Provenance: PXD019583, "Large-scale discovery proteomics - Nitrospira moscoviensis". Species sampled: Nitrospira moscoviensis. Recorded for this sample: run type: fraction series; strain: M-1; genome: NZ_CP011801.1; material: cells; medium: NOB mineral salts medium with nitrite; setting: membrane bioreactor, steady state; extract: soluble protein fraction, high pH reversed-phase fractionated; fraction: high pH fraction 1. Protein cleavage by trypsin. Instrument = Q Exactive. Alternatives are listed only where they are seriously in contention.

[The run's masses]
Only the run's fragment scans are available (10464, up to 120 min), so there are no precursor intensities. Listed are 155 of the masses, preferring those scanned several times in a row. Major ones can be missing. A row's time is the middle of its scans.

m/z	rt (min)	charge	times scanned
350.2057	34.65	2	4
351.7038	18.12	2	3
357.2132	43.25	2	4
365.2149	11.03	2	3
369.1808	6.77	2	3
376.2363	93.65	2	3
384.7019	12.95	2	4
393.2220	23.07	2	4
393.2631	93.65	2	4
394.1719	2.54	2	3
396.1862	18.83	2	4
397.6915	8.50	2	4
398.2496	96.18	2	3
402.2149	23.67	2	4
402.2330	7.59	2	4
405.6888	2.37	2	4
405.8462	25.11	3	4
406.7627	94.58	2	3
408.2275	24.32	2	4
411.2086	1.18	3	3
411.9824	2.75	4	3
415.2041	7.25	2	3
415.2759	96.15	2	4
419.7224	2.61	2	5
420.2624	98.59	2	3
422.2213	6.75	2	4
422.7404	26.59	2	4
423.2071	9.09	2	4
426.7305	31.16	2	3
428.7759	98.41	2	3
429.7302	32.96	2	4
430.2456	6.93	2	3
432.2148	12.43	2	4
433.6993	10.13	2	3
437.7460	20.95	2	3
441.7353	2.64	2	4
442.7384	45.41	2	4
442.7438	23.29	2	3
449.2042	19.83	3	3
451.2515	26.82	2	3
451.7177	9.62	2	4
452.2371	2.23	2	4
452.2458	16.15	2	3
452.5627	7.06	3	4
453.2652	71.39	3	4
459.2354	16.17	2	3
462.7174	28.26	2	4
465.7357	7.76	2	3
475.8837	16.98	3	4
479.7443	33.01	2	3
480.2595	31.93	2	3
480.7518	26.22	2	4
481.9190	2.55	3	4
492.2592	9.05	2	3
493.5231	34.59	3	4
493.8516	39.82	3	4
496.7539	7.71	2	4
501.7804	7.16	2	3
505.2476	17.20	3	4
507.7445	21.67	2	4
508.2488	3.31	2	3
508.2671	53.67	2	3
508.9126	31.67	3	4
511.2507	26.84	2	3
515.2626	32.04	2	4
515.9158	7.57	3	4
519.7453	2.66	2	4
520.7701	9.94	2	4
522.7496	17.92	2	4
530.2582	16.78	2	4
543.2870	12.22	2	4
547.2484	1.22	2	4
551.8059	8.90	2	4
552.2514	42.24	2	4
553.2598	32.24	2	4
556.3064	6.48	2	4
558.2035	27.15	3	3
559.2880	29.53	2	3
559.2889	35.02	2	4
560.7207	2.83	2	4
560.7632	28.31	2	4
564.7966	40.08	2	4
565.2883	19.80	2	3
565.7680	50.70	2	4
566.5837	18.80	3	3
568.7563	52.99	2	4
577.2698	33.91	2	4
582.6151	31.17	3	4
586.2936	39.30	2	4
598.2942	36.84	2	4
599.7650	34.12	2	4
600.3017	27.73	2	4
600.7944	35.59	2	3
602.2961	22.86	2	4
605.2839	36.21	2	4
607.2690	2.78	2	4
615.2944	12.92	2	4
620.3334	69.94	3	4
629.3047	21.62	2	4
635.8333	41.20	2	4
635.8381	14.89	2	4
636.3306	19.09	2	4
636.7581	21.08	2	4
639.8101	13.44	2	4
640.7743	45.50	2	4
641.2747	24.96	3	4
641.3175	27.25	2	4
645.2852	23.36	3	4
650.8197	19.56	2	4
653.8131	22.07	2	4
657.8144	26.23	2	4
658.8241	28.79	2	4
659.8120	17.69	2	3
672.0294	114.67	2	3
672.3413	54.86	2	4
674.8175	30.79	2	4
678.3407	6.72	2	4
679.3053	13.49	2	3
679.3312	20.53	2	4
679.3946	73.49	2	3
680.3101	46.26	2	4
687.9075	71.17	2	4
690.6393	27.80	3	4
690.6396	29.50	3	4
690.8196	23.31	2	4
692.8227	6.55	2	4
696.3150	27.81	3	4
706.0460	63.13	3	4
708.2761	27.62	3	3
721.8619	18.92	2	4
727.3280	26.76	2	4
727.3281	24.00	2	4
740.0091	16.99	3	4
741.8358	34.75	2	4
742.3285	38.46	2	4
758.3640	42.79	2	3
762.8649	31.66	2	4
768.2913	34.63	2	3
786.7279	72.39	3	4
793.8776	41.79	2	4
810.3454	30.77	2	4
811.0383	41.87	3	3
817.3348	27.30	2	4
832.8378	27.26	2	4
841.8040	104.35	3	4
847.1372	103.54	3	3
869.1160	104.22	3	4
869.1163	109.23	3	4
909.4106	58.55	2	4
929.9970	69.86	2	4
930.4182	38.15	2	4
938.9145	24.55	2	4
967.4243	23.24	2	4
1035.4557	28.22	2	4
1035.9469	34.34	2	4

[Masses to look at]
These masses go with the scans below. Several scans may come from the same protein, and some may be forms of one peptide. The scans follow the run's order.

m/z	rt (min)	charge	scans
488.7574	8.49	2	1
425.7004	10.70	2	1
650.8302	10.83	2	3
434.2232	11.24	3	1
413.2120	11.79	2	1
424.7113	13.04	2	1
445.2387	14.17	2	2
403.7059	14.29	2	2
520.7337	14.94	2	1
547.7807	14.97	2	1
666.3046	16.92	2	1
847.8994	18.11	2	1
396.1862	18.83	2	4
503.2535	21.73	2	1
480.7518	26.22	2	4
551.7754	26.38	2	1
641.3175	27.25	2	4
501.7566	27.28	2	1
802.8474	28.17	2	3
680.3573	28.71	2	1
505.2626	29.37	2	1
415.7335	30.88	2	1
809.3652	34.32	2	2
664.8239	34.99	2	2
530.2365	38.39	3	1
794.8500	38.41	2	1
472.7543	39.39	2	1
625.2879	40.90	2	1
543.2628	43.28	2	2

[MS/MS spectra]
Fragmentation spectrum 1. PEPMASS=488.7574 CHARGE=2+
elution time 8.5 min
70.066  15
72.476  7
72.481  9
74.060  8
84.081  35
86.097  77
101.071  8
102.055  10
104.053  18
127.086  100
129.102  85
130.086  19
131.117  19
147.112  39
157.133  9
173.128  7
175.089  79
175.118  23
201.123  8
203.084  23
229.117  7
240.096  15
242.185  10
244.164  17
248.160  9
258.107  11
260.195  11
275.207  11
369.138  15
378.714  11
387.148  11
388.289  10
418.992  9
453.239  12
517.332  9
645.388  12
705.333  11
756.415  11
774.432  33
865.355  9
Assigned peaks: 147.11 -> y1; 275.21 -> y2; 388.29 -> y3; 517.33 -> y4; 645.39 -> y5; 774.43 -> y6; 453.24 -> y7++; 203.08 -> b2; 129.10 -> y1-H2O; 130.09 -> y1-NH3; 756.42 -> y6-H2O; 378.71 -> y6-H2O++; 175.09 -> a2; 240.10 -> int(EQ-H2O); 242.19 -> int(LK); 258.11 -> int(EQ); 369.14 -> int(EQE-H2O); 387.15 -> int(EQE); 84.08 -> Imm-K-NH3; 86.10 -> Imm-L/I; 101.07 -> Imm-Q; 102.06 -> Imm-E; 104.05 -> Imm-M
Top candidate: AMEQELKK
P(correct): 99%
Source protein: Negative regulator of genetic competence ClpC/MecB (clpC, A0A0K2GD33)

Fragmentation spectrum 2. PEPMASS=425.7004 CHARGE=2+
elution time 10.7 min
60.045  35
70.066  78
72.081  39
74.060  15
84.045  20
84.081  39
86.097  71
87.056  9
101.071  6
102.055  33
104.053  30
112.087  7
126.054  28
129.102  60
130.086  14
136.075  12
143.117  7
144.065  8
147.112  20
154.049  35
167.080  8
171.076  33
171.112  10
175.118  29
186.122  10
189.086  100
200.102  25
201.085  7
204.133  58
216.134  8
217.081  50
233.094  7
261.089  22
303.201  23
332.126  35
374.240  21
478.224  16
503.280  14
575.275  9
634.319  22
Assigned peaks: 147.11 -> y1; 204.13 -> y2; 303.20 -> y3; 374.24 -> y4; 503.28 -> y5; 634.32 -> y6; 217.08 -> b2; 129.10 -> y1-H2O; 130.09 -> y1-NH3; 186.12 -> y2-H2O; 60.05 -> a1; 189.09 -> a2; 332.13 -> int(MEA); 72.08 -> Imm-V; 84.05 -> Imm-E-H2O; 84.08 -> Imm-K-NH3; 102.06 -> Imm-E; 104.05 -> Imm-M
Top candidate: SEMEAVGK
P(correct): 99%
Source protein: DNA polymerase I (polA, A0A0K2GIU7)

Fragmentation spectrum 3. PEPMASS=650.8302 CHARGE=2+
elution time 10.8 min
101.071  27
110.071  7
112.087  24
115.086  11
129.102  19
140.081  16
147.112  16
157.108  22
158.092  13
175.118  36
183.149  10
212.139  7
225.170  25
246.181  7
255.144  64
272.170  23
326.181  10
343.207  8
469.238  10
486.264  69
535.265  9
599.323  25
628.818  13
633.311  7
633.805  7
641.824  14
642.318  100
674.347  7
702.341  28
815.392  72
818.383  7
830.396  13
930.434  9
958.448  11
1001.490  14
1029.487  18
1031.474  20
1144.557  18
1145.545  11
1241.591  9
Assigned peaks: 175.12 -> y1; 272.17 -> y2; 343.21 -> y3; 599.32 -> y5; 815.39 -> y7; 930.43 -> y8; 1031.47 -> y9; 1144.56 -> y10; 486.26 -> b4; 702.34 -> b6; 830.40 -> b7; 958.45 -> b8; 1029.49 -> b9; 157.11 -> y1-H2O; 158.09 -> y1-NH3; 255.14 -> y2-NH3; 326.18 -> y3-NH3; 469.24 -> b4-NH3; 674.35 -> a6; 1001.49 -> a9; 641.82 -> parent-H2O++; 642.32 -> parent-NH3++; 101.07 -> Imm-Q; 112.09 -> Imm-R-NH3
Top candidate: RITDSEQQAPR
P(correct): 99%
Source protein: Putative dCTP deaminase (NITMOv2_3786, A0A0K2GHR9)

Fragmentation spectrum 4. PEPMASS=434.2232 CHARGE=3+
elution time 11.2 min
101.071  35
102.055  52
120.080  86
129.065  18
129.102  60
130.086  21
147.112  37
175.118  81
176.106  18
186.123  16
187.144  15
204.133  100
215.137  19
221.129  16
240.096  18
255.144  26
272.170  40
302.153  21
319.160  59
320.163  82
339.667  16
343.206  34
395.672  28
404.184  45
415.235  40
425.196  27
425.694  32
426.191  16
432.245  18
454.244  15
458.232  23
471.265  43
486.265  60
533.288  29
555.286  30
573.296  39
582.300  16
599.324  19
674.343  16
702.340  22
The same neutral mass as scan 3, at another charge and at about the same time. The peaks in common include that scan's b4, b6, y1, y2, y3 and y5.
Assigned peaks: 175.12 -> y1; 272.17 -> y2; 343.21 -> y3; 471.27 -> y4; 599.32 -> y5; 186.12 -> b3++; 486.27 -> b4; 573.30 -> b5; 702.34 -> b6; 255.14 -> y2-NH3; 454.24 -> y4-NH3; 582.30 -> y5-NH3; 555.29 -> b5-H2O; 674.34 -> a6; 101.07 -> Imm-Q; 102.06 -> Imm-E
Top candidate: RITDSEQQAPR
P(correct): 99%
Source protein: Putative dCTP deaminase (NITMOv2_3786, A0A0K2GHR9)

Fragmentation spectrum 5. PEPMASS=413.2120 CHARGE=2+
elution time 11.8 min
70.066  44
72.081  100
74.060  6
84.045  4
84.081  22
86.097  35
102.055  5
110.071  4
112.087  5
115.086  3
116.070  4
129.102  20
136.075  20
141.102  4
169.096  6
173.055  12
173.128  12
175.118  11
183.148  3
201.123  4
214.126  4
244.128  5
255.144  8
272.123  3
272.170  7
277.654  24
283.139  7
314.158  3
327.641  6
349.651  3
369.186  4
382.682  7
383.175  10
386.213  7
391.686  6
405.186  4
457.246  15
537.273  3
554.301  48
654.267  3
Assigned peaks: 175.12 -> y1; 272.17 -> y2; 386.21 -> y3; 457.25 -> y4; 554.30 -> y5; 277.65 -> y5++; 173.06 -> b2; 272.12 -> b3; 255.14 -> y2-NH3; 369.19 -> y3-NH3; 537.27 -> y5-NH3; 244.13 -> a3; 141.10 -> int(PA-CO); 169.10 -> int(PA); 283.14 -> int(PAN); 70.07 -> Imm-P; 72.08 -> Imm-V; 112.09 -> Imm-R-NH3
Top candidate: DGVPANPR
P(correct): 99%
Source protein: RNA polymerase subunit sigma-24 (NITMOv2_0454, A0A0K2G7H5)

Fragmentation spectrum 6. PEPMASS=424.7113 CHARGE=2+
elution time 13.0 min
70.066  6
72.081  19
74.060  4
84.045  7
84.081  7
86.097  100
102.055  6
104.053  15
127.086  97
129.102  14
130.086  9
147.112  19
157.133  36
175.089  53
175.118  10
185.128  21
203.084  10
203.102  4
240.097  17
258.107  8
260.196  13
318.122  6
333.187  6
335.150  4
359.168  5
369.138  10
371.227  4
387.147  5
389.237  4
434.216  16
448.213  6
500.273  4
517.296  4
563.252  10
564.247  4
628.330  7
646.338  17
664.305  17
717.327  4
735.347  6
Compared with scan 1, the neutral mass is about 128.09 Da lighter. Recurring here: that scan's b2 and y1. Shifted by that mass: that scan's y3 to 260.20 (y2 here), y4 to 389.24 (y3 here), y5 to 517.30 (y4 here), y6 to 646.34 (y5 here).
Assigned peaks: 147.11 -> y1; 260.20 -> y2; 389.24 -> y3; 517.30 -> y4; 646.34 -> y5; 203.08 -> b2; 129.10 -> y1-H2O; 130.09 -> y1-NH3; 371.23 -> y3-H2O; 500.27 -> y4-NH3; 628.33 -> y5-H2O; 175.09 -> a2; 240.10 -> int(EQ-H2O); 258.11 -> int(EQ); 369.14 -> int(EQE-H2O); 387.15 -> int(EQE); 84.05 -> Imm-E-H2O; 84.08 -> Imm-K-NH3; 86.10 -> Imm-L/I; 102.06 -> Imm-E; 104.05 -> Imm-M
Top candidate: AMEQELK
P(correct): 95%
Source protein: Negative regulator of genetic competence ClpC/MecB (clpC, A0A0K2GD33)

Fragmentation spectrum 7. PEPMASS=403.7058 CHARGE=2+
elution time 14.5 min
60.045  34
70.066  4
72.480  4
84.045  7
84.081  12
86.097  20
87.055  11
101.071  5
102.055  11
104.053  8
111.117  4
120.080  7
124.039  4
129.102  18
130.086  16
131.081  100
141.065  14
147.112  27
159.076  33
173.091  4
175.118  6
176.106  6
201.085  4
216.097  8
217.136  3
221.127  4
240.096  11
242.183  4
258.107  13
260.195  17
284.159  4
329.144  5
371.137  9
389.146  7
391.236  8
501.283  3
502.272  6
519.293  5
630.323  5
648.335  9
Assigned peaks: 147.11 -> y1; 260.20 -> y2; 391.24 -> y3; 519.29 -> y4; 648.34 -> y5; 159.08 -> b2; 129.10 -> y1-H2O; 130.09 -> y1-NH3; 242.18 -> y2-H2O; 501.28 -> y4-H2O; 630.32 -> y5-H2O; 141.07 -> b2-H2O; 60.05 -> a1; 131.08 -> a2; 173.09 -> int(AE-CO); 201.09 -> int(AE); 240.10 -> int(EQ-H2O); 258.11 -> int(EQ); 329.14 -> int(AEQ); 371.14 -> int(EQM-H2O); 389.15 -> int(EQM); 84.05 -> Imm-E-H2O; 84.08 -> Imm-K-NH3; 86.10 -> Imm-L/I; 101.07 -> Imm-Q; 102.06 -> Imm-E; 104.05 -> Imm-M
Top candidate: SAEQMLK
P(correct): 99%
Source protein: Probable transcriptional regulatory protein NITMOv2_0348 (NITMOv2_0348, A0A0K2G732)

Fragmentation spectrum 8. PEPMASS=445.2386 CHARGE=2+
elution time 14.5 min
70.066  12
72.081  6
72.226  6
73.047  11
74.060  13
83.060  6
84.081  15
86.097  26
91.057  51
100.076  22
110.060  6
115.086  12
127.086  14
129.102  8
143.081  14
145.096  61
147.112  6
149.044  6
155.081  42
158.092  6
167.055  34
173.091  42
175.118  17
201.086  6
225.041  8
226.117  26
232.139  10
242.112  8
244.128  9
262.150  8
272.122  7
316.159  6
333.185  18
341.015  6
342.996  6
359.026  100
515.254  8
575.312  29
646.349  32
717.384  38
Assigned peaks: 175.12 -> y1; 262.15 -> y2; 333.19 -> y3; 575.31 -> y5; 646.35 -> y6; 717.38 -> y7; 173.09 -> b2; 244.13 -> b3; 158.09 -> y1-NH3; 316.16 -> y3-NH3; 155.08 -> b2-H2O; 226.12 -> b3-H2O; 145.10 -> a2; 115.09 -> int(AA-CO); 143.08 -> int(AA); 201.09 -> int(AE); 272.12 -> int(AAE); 74.06 -> Imm-T; 86.10 -> Imm-L/I
Top candidate: ATAAELASR
P(correct): 99%
Source protein: D-arabinose 5-phosphate isomerase (kdsD, A0A0K2GFH1)

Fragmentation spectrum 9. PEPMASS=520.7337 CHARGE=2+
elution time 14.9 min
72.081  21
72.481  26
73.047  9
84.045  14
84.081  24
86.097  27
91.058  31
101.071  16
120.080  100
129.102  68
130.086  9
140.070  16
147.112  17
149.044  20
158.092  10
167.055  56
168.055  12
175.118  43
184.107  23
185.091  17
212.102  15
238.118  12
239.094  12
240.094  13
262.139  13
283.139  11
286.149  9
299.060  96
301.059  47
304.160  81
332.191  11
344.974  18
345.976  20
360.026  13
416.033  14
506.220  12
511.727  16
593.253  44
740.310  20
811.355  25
Assigned peaks: 175.12 -> y1; 304.16 -> y2; 506.22 -> y4; 593.25 -> y5; 740.31 -> y6; 811.36 -> y7; 158.09 -> y1-NH3; 286.15 -> y2-H2O; 212.10 -> b2-H2O; 283.14 -> b3-H2O; 101.07 -> a1; 511.73 -> parent-H2O++; 84.05 -> Imm-E-H2O; 120.08 -> Imm-F
Top candidate: QTAFSSDER
P(correct): 99%
Source protein: Formate transporter (focA, A0A0K2GGZ4)

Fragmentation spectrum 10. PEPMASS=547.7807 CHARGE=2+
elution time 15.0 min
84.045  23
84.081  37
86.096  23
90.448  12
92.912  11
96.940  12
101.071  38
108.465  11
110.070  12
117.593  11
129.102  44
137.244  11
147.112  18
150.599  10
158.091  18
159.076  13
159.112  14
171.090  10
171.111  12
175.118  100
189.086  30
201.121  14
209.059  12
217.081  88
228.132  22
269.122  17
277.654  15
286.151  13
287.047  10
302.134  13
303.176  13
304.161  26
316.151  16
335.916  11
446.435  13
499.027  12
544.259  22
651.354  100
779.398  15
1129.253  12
Assigned peaks: 175.12 -> y1; 304.16 -> y2; 277.65 -> y4++; 651.35 -> y5; 217.08 -> b2; 316.15 -> b3; 158.09 -> y1-NH3; 286.15 -> y2-H2O; 189.09 -> a2; 228.13 -> int(VQ); 84.05 -> Imm-E-H2O; 86.10 -> Imm-L/I; 101.07 -> Imm-Q; 110.07 -> Imm-H
Top candidate: SEVQPHLER
P(correct): 75%
Also possible: something else 25%
Source protein: tRNA-splicing ligase RtcB (rtcB, A0A0K2GFB1), if the peptide is right

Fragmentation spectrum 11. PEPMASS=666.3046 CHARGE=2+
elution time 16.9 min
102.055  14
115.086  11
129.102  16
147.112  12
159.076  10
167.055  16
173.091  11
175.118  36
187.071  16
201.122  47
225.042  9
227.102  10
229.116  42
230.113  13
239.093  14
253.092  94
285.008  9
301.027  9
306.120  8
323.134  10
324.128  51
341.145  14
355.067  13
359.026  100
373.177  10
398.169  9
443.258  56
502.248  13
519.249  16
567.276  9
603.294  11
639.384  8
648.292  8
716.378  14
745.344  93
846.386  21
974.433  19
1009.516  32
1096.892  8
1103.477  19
Assigned peaks: 175.12 -> y1; 519.25 -> y5; 648.29 -> y6; 745.34 -> y7; 373.18 -> y7++; 846.39 -> y8; 1103.48 -> y11; 229.12 -> b2; 201.12 -> a2; 230.11 -> int(GAT); 102.06 -> Imm-E
Top candidate: VEEGATPETAGDR
P(correct): 99%
Source protein: Uncharacterized protein (NITMOv2_4834, A0A0K2GKQ2)

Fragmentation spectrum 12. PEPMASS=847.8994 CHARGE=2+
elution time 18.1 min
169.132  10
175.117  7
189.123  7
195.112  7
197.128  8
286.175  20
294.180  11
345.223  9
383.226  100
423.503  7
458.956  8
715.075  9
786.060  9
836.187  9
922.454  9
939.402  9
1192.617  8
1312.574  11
Assigned peaks: 189.12 -> y2; 286.18 -> y3; 383.23 -> y4; 939.40 -> b9; 1312.57 -> b14; 169.13 -> int(PV-CO); 195.11 -> int(PP); 197.13 -> int(PV); 294.18 -> int(PPV)
Top candidate: KAEADSHEASAGGTPPVA
P(correct): 60%
Also possible: something else 40%
Source protein: Uncharacterized protein (NITMOv2_3648, A0A0K2GGF6), if the peptide is right

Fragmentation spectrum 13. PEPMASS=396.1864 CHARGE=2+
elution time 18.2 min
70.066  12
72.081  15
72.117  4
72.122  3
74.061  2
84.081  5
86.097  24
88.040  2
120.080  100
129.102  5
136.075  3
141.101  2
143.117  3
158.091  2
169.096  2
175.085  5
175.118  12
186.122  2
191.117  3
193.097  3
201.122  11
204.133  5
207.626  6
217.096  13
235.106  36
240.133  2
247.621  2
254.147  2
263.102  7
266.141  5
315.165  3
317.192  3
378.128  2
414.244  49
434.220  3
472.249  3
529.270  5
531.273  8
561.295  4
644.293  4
Assigned peaks: 175.12 -> y1; 317.19 -> y3; 414.24 -> y4; 207.63 -> y4++; 529.27 -> y5; 644.29 -> y6; 263.10 -> b2; 378.13 -> b3; 158.09 -> y1-NH3; 235.11 -> a2; 141.10 -> int(PA-CO); 169.10 -> int(PA); 240.13 -> int(PAA); 70.07 -> Imm-P; 88.04 -> Imm-D; 120.08 -> Imm-F
Top candidate: FDDPAAR
P(correct): 98%
Source protein: Putative NADH-quinone oxidoreductase, subunit G (NITMOv2_0163, A0A0K2G6N0)

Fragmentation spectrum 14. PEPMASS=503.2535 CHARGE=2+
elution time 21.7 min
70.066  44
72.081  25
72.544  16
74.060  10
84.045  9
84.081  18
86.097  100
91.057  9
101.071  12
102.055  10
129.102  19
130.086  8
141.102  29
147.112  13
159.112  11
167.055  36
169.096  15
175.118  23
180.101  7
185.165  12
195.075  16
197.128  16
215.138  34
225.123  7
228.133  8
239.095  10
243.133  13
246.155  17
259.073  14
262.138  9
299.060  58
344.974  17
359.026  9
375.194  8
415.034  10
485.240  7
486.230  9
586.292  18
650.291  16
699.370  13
Assigned peaks: 175.12 -> y1; 246.16 -> y2; 375.19 -> y3; 650.29 -> y5; 243.13 -> b2; 486.23 -> y4-NH3; 586.29 -> y5-CH4SO; 225.12 -> b2-H2O; 485.24 -> b4-H2O; 102.06 -> a1; 215.14 -> a2; 84.05 -> Imm-E-H2O; 86.10 -> Imm-L/I; 101.07 -> Imm-Q
Top candidate: ELLM[+15.9949]QEAR
P(correct): 99%
Source protein: peptidylprolyl isomerase (NITMOv2_4628, A0A0K2GJH1)

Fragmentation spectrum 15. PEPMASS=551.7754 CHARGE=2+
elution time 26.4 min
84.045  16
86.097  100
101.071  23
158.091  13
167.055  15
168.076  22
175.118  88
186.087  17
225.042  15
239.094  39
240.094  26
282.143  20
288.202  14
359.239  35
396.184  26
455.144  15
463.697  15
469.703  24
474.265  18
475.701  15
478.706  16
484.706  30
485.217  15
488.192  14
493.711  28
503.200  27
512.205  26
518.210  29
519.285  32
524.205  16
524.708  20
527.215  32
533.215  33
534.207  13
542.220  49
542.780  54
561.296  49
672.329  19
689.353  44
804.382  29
Assigned peaks: 175.12 -> y1; 288.20 -> y2; 359.24 -> y3; 474.27 -> y4; 561.30 -> y5; 689.35 -> y6; 804.38 -> y7; 186.09 -> b2; 672.33 -> y6-NH3; 168.08 -> b2-H2O; 282.14 -> b3-NH3; 396.18 -> b4-H2O; 101.07 -> a1; 158.09 -> a2; 84.05 -> Imm-Q-NH3; 86.10 -> Imm-L/I
Top candidate: QGLDQSDAIR
P(correct): 99%
Source protein: peptidylprolyl isomerase (NITMOv2_4628, A0A0K2GJH1)

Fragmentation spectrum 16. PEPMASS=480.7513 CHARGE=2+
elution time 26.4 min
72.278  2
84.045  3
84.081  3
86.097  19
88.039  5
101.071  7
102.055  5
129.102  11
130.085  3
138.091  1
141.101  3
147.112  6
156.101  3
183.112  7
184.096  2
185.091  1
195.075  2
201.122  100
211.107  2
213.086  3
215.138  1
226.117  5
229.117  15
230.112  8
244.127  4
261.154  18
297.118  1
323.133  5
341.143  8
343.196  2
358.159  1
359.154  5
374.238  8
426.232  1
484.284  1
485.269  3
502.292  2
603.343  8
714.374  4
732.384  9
Assigned peaks: 147.11 -> y1; 261.15 -> y2; 374.24 -> y3; 502.29 -> y4; 603.34 -> y5; 732.38 -> y6; 229.12 -> b2; 358.16 -> b3; 129.10 -> y1-H2O; 130.09 -> y1-NH3; 244.13 -> y2-NH3; 484.28 -> y4-H2O; 485.27 -> y4-NH3; 714.37 -> y6-H2O; 211.11 -> b2-H2O; 88.04 -> a1; 201.12 -> a2; 230.11 -> int(TQ); 341.14 -> int(ETQ-H2O); 343.20 -> int(TQI); 359.15 -> int(ETQ); 84.05 -> Imm-E-H2O; 84.08 -> Imm-K-NH3; 86.10 -> Imm-L/I; 101.07 -> Imm-Q; 102.06 -> Imm-E
Top candidate: DLETQINK
P(correct): 99%
Source protein: peptidylprolyl isomerase (NITMOv2_4628, A0A0K2GJH1)

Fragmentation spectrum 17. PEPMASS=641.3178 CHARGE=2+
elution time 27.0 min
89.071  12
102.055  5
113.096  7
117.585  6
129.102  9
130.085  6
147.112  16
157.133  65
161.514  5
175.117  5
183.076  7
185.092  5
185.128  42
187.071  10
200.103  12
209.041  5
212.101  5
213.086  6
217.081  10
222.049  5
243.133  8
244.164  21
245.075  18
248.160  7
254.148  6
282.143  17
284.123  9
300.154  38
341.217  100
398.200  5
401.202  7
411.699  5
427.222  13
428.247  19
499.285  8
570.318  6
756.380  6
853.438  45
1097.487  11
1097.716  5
Assigned peaks: 147.11 -> y1; 244.16 -> y2; 341.22 -> y3; 428.25 -> y4; 499.29 -> y5; 570.32 -> y6; 756.38 -> y8; 853.44 -> y9; 427.22 -> y9++; 185.13 -> b2; 300.15 -> b3; 129.10 -> y1-H2O; 130.09 -> y1-NH3; 282.14 -> b3-H2O; 157.13 -> a2; 185.09 -> int(SP); 187.07 -> int(AD); 213.09 -> int(PD); 217.08 -> int(DE-CO); 245.08 -> int(DE); 284.12 -> int(PDA); 102.06 -> Imm-E
Top candidate: LADEPDAAASPPK
P(correct): 99%
Source protein: Uncharacterized protein (NITMOv2_4834, A0A0K2GKQ2)

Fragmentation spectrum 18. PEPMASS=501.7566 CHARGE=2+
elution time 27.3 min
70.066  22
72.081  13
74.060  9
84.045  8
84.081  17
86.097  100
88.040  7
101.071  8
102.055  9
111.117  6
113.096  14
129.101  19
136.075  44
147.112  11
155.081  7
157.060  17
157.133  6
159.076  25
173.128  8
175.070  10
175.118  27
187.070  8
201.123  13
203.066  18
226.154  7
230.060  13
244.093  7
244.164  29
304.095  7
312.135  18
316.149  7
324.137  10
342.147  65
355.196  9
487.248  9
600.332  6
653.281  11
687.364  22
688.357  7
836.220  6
Assigned peaks: 147.11 -> y1; 244.16 -> y2; 487.25 -> y4; 600.33 -> y5; 687.36 -> y6; 203.07 -> b2; 316.15 -> b3; 129.10 -> y1-H2O; 226.15 -> y2-H2O; 355.20 -> y3-NH3; 175.07 -> a2; 70.07 -> Imm-P; 84.05 -> Imm-Q-NH3; 84.08 -> Imm-K-NH3; 86.10 -> Imm-L/I; 88.04 -> Imm-D; 101.07 -> Imm-Q
Top candidate: SDLSLDQPK
P(correct): 99%
Source protein: Large ribosomal subunit protein uL4 (rplD, A0A0K2G9L7)

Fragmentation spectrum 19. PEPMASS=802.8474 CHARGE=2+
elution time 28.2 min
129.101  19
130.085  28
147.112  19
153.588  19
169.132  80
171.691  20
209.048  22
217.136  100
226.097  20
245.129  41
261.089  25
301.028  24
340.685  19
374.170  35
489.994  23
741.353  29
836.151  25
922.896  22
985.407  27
Assigned peaks: 147.11 -> y1; 741.35 -> y6; 985.41 -> y8; 245.13 -> b2; 374.17 -> b3; 129.10 -> y1-H2O; 130.09 -> y1-NH3; 217.14 -> a2; 261.09 -> int(ME)
Top candidate: LMEVM[+15.9949]DEHDDVQK
P(correct): 90%
Source protein: Probable transcriptional regulatory protein NITMOv2_0348 (NITMOv2_0348, A0A0K2G732)

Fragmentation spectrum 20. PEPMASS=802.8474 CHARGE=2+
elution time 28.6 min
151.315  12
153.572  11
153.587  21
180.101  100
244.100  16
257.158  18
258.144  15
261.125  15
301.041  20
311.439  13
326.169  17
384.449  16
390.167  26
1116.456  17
Assigned peaks: 261.13 -> b2; 390.17 -> b3; 1116.46 -> b9; 258.14 -> y2-NH3; 326.17 -> b3-CH4SO
Top candidate: LM[+15.9949]EVMDEHDDVQK
P(correct): 90%
Source protein: Probable transcriptional regulatory protein NITMOv2_0348 (NITMOv2_0348, A0A0K2G732)

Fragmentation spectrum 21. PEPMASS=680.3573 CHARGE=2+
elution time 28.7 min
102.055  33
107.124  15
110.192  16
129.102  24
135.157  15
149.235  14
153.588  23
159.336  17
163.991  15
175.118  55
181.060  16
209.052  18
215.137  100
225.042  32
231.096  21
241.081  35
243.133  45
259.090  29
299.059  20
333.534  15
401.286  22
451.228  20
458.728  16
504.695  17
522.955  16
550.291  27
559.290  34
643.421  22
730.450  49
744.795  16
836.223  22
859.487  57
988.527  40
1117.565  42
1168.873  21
Assigned peaks: 175.12 -> y1; 401.29 -> y3; 643.42 -> y5; 730.45 -> y6; 859.49 -> y7; 988.53 -> y8; 1117.57 -> y9; 559.29 -> y9++; 243.13 -> b2; 550.29 -> y9-H2O++; 215.14 -> a2; 231.10 -> int(EE-CO); 241.08 -> int(EE-H2O); 259.09 -> int(EE); 102.06 -> Imm-E
Top candidate: LEEEESNKLLR
P(correct): 99%
Source protein: Negative regulator of genetic competence ClpC/MecB (clpC, A0A0K2GD33)

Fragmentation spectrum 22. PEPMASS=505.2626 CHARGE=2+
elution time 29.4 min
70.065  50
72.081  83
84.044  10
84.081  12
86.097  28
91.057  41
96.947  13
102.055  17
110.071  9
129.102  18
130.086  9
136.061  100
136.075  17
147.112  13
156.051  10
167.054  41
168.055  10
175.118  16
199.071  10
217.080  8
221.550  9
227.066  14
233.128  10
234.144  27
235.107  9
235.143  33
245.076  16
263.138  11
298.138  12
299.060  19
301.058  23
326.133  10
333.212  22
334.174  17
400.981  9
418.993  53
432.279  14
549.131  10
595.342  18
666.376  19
Assigned peaks: 147.11 -> y1; 234.14 -> y2; 333.21 -> y3; 432.28 -> y4; 595.34 -> y5; 666.38 -> y6; 245.08 -> b2; 129.10 -> y1-H2O; 130.09 -> y1-NH3; 227.07 -> b2-H2O; 326.13 -> b3-H2O; 102.06 -> a1; 217.08 -> a2; 334.17 -> int(VAY); 72.08 -> Imm-V; 84.04 -> Imm-E-H2O; 84.08 -> Imm-K-NH3; 136.08 -> Imm-Y
Top candidate: EDVAYVVSK
P(correct): 99%
Source protein: Negative regulator of genetic competence ClpC/MecB (clpC, A0A0K2GD33)

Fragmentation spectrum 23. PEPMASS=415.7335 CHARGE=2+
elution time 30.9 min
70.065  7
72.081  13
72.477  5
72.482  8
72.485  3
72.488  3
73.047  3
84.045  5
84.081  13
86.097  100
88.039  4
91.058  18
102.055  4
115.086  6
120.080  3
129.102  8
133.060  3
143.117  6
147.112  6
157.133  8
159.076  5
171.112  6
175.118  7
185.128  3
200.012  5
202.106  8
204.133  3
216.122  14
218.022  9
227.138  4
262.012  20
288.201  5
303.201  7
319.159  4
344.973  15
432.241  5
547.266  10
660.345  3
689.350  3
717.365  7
Assigned peaks: 147.11 -> y1; 303.20 -> y3; 432.24 -> y4; 547.27 -> y5; 660.35 -> y6; 717.37 -> y7; 171.11 -> b2; 129.10 -> y1-H2O; 143.12 -> a2; 72.08 -> Imm-V; 84.05 -> Imm-E-H2O; 84.08 -> Imm-K-NH3; 86.10 -> Imm-L/I; 102.06 -> Imm-E
Top candidate: LGLN[+0.9840]EGVK
P(correct): 90%
Source protein: Putative NADH-quinone oxidoreductase, subunit G (NITMOv2_0163, A0A0K2G6N0)

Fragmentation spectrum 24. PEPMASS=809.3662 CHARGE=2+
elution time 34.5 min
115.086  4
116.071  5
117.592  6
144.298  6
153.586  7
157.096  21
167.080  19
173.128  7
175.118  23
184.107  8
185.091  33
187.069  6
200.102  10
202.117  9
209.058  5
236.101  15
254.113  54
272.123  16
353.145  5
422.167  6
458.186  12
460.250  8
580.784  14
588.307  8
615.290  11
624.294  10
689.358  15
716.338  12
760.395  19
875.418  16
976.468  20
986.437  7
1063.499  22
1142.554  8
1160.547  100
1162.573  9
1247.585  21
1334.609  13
Assigned peaks: 175.12 -> y1; 460.25 -> y4; 588.31 -> y5; 689.36 -> y6; 760.40 -> y7; 875.42 -> y8; 976.47 -> y9; 1063.50 -> y10; 1160.55 -> y11; 580.78 -> y11++; 1247.59 -> y12; 624.29 -> y12++; 1334.61 -> y13; 716.34 -> y14++; 187.07 -> b2; 458.19 -> b5; 615.29 -> y12-H2O++; 353.15 -> b4-H2O; 157.10 -> int(PS-CO); 167.08 -> int(PS-H2O); 185.09 -> int(PS); 254.11 -> int(PSS-H2O); 272.12 -> int(PSS)
Top candidate: ADPSSPSTDATQGLDR
P(correct): 99%
Source protein: Putative Polysaccharide biosynthesis protein (NITMOv2_3318, A0A0K2GFI2)

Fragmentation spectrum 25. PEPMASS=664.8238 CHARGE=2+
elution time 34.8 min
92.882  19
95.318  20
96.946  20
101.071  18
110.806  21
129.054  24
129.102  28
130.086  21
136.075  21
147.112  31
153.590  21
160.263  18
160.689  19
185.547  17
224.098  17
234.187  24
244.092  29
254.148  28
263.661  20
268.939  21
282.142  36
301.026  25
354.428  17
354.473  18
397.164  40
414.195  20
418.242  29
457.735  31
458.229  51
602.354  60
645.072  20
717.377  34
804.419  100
Assigned peaks: 147.11 -> y1; 418.24 -> y3; 602.35 -> y5; 717.38 -> y6; 804.42 -> y7; 282.14 -> b3; 397.16 -> b4; 129.10 -> y1-H2O; 130.09 -> y1-NH3; 457.74 -> y8-H2O++; 458.23 -> y8-NH3++; 254.15 -> a3; 244.09 -> int(DQ); 414.20 -> int(GLDQ)
Top candidate: [-17.0265]-QGLDQSDAIRDK
P(correct): 99%
Source protein: peptidylprolyl isomerase (NITMOv2_4628, A0A0K2GJH1)

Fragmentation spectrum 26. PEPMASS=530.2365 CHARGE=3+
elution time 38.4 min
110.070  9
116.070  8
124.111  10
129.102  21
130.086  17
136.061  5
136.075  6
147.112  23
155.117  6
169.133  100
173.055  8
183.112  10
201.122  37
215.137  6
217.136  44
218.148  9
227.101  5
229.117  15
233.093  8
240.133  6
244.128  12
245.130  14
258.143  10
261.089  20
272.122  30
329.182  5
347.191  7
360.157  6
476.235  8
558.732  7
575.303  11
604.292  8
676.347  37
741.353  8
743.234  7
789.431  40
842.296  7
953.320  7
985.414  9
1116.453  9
Compared with scan 19, this peptide measures about 15.99 Da lighter. The peaks in common include scan 19's b2, y1 and y6.
Assigned peaks: 147.11 -> y1; 741.35 -> y6; 1116.45 -> y9; 558.73 -> y9++; 245.13 -> b2; 604.29 -> b5; 985.41 -> b8; 129.10 -> y1-H2O; 130.09 -> y1-NH3; 258.14 -> y2-NH3; 217.14 -> a2; 360.16 -> int(MEV); 110.07 -> Imm-H
Top candidate: LMEVMDEHDDVQK
P(correct): 99%
Source protein: Probable transcriptional regulatory protein NITMOv2_0348 (NITMOv2_0348, A0A0K2G732)

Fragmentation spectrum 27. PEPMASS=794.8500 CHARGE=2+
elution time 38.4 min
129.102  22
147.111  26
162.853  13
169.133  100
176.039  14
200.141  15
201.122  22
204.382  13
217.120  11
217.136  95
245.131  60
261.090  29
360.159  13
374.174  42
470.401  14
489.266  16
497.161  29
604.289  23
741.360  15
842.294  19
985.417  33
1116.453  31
The same neutral mass as scan 26, in a different charge state and at about the same time. Recurring here: that scan's b2, b5, b8, y1, y6 and y9.
Assigned peaks: 147.11 -> y1; 489.27 -> y4; 741.36 -> y6; 1116.45 -> y9; 245.13 -> b2; 374.17 -> b3; 604.29 -> b5; 985.42 -> b8; 129.10 -> y1-H2O; 217.14 -> a2; 261.09 -> int(ME); 360.16 -> int(MEV); 497.16 -> int(DEHD)
Top candidate: LMEVMDEHDDVQK
P(correct): 99%
Source protein: Probable transcriptional regulatory protein NITMOv2_0348 (NITMOv2_0348, A0A0K2G732)

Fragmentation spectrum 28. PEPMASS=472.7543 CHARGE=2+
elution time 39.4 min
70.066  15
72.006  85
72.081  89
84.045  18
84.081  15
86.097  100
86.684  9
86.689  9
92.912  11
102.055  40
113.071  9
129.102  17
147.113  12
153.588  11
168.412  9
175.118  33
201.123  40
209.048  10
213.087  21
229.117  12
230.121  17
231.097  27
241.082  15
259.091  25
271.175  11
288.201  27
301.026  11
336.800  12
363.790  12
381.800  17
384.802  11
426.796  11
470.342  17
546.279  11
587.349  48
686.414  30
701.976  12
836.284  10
Assigned peaks: 175.12 -> y1; 288.20 -> y2; 587.35 -> y5; 686.41 -> y6; 259.09 -> b2; 271.18 -> y2-NH3; 241.08 -> b2-H2O; 102.06 -> a1; 231.10 -> a2; 201.12 -> int(EV-CO); 229.12 -> int(EV); 72.08 -> Imm-V; 84.05 -> Imm-E-H2O; 86.10 -> Imm-L/I
Top candidate: EEVLGELR
P(correct): 95%
Source protein: Negative regulator of genetic competence ClpC/MecB (clpC, A0A0K2GD33)

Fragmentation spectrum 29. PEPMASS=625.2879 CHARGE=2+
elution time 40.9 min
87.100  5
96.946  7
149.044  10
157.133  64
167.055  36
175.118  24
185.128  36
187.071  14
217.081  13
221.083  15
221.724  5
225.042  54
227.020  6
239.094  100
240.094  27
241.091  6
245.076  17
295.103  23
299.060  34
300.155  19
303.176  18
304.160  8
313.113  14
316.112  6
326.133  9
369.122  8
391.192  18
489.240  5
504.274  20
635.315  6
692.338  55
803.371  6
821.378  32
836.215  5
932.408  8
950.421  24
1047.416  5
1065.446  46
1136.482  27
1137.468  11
Assigned peaks: 175.12 -> y1; 304.16 -> y2; 391.19 -> y3; 504.27 -> y4; 635.32 -> y5; 692.34 -> y6; 821.38 -> y7; 950.42 -> y8; 1065.45 -> y9; 1136.48 -> y10; 185.13 -> b2; 300.16 -> b3; 803.37 -> y7-H2O; 932.41 -> y8-H2O; 157.13 -> a2; 187.07 -> int(AD); 217.08 -> int(SE); 245.08 -> int(DE); 316.11 -> int(ADE)
Top candidate: IADEEGMLSER
P(correct): 99%
Source protein: Uncharacterized protein (NITMOv2_1108, A0A0K2G9K5)

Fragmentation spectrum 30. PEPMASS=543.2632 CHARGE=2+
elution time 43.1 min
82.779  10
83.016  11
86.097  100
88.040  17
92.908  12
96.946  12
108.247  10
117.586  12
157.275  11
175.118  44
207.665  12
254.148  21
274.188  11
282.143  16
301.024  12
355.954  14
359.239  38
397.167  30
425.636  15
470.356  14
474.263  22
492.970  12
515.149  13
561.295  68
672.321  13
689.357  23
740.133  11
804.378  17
Compared with scan 15, this peptide measures about 17.02 Da lighter. Shared peaks include scan 15's y1, y3, y4, y5, y6 and y7.
Assigned peaks: 175.12 -> y1; 359.24 -> y3; 474.26 -> y4; 561.30 -> y5; 689.36 -> y6; 804.38 -> y7; 282.14 -> b3; 397.17 -> b4; 672.32 -> y6-NH3; 254.15 -> a3; 86.10 -> Imm-L/I; 88.04 -> Imm-D
Top candidate: [-17.0265]-QGLDQSDAIR
P(correct): 99%
Source protein: peptidylprolyl isomerase (NITMOv2_4628, A0A0K2GJH1)

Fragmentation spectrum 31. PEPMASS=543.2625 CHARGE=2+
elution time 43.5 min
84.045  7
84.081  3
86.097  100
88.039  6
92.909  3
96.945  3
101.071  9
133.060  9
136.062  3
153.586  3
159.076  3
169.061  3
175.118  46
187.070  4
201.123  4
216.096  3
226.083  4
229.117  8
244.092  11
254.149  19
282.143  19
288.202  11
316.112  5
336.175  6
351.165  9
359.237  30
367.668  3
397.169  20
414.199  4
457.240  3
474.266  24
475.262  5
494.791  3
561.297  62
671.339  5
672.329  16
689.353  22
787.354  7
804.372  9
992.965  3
The same precursor as scan 30 and at about the same time. Recurring here: that scan's b3, b4, y1, y3, y4, y5, y6 and y7.
Assigned peaks: 175.12 -> y1; 288.20 -> y2; 359.24 -> y3; 474.27 -> y4; 561.30 -> y5; 689.35 -> y6; 804.37 -> y7; 169.06 -> b2; 282.14 -> b3; 397.17 -> b4; 457.24 -> y4-NH3; 671.34 -> y6-H2O; 672.33 -> y6-NH3; 336.18 -> y6-H2O++; 787.35 -> y7-NH3; 84.05 -> a1; 254.15 -> a3; 159.08 -> int(DA-CO); 187.07 -> int(DA); 201.12 -> int(LD-CO); 216.10 -> int(QS); 229.12 -> int(LD); 244.09 -> int(DQ); 414.20 -> int(GLDQ); 86.10 -> Imm-L/I; 88.04 -> Imm-D; 101.07 -> Imm-Q
Top candidate: [-17.0265]-QGLDQSDAIR
P(correct): 99%
Source protein: peptidylprolyl isomerase (NITMOv2_4628, A0A0K2GJH1)

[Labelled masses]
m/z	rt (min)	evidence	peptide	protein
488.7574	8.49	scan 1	AMEQELKK	clpC
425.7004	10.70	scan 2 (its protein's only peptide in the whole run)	SEMEAVGK	polA (rests on one peptide)
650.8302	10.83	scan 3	RITDSEQQAPR	Putative dCTP deaminase (A0A0K2GHR9)
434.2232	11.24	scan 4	RITDSEQQAPR	Putative dCTP deaminase (A0A0K2GHR9)
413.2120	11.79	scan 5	DGVPANPR	RNA polymerase subunit sigma-24 (A0A0K2G7H5)
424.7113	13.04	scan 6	AMEQELK	clpC
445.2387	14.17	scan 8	ATAAELASR	kdsD
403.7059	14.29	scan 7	SAEQMLK	Probable transcriptional regulatory protein NITMOv2_0348 (A0A0K2G732)
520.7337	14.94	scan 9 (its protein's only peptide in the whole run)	QTAFSSDER	focA (rests on one peptide)
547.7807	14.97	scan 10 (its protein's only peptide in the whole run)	SEVQPHLER (uncertain)	rtcB, if the peptide is right (rests on one peptide)
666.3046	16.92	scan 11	VEEGATPETAGDR	Uncharacterized protein (A0A0K2GKQ2)
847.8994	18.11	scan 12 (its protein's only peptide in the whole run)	KAEADSHEASAGGTPPVA (uncertain)	Uncharacterized protein (A0A0K2GGF6), if the peptide is right (rests on one peptide)
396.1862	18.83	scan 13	FDDPAAR	Putative NADH-quinone oxidoreductase, subunit G (A0A0K2G6N0)
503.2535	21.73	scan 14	ELLM[+15.9949]QEAR	peptidylprolyl isomerase (A0A0K2GJH1)
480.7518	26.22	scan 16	DLETQINK	peptidylprolyl isomerase (A0A0K2GJH1)
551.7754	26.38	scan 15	QGLDQSDAIR	peptidylprolyl isomerase (A0A0K2GJH1)
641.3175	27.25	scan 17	LADEPDAAASPPK	Uncharacterized protein (A0A0K2GKQ2)
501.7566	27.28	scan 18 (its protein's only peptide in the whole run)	SDLSLDQPK	rplD (rests on one peptide)
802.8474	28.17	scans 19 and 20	LMEVM[+15.9949]DEHDDVQK	Probable transcriptional regulatory protein NITMOv2_0348 (A0A0K2G732)
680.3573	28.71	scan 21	LEEEESNKLLR	clpC
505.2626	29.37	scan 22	EDVAYVVSK	clpC
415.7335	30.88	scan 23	LGLN[+0.9840]EGVK	Putative NADH-quinone oxidoreductase, subunit G (A0A0K2G6N0)
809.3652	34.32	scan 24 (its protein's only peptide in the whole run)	ADPSSPSTDATQGLDR	Putative Polysaccharide biosynthesis protein (A0A0K2GFI2) (rests on one peptide)
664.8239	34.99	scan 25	[-17.0265]-QGLDQSDAIRDK	peptidylprolyl isomerase (A0A0K2GJH1)
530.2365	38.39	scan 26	LMEVMDEHDDVQK	Probable transcriptional regulatory protein NITMOv2_0348 (A0A0K2G732)
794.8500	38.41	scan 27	LMEVMDEHDDVQK	Probable transcriptional regulatory protein NITMOv2_0348 (A0A0K2G732)
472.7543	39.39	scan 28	EEVLGELR	clpC
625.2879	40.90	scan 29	IADEEGMLSER	Uncharacterized protein (A0A0K2G9K5)
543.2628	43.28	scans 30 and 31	[-17.0265]-QGLDQSDAIR	peptidylprolyl isomerase (A0A0K2GJH1)

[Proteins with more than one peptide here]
- Scans 1, 6, 21, 22 and 28: 5 peptides of Negative regulator of genetic competence ClpC/MecB (clpC, A0A0K2GD33). These scans cover residues 412-419, 471-479, 488-498 and 683-690 of its 808 residues.
- Scans 7, 19, 20, 26 and 27: 2 peptides of Probable transcriptional regulatory protein NITMOv2_0348 (NITMOv2_0348, A0A0K2G732). These scans cover residues 212-231 of its 252 residues.
- Scans 11 and 17: 2 peptides of Uncharacterized protein (NITMOv2_4834, A0A0K2GKQ2). These scans cover residues 228-240 and 713-725 of its 725 residues.
- Scans 13 and 23: 2 peptides of Putative NADH-quinone oxidoreductase, subunit G (NITMOv2_0163, A0A0K2G6N0). These scans cover residues 589-595 and 827-834 of its 901 residues.
- Scans 14, 15, 16, 25, 30 and 31: 4 peptides of peptidylprolyl isomerase (NITMOv2_4628, A0A0K2GJH1). These scans cover residues 81-88, 90-101 and 162-169 of its 292 residues.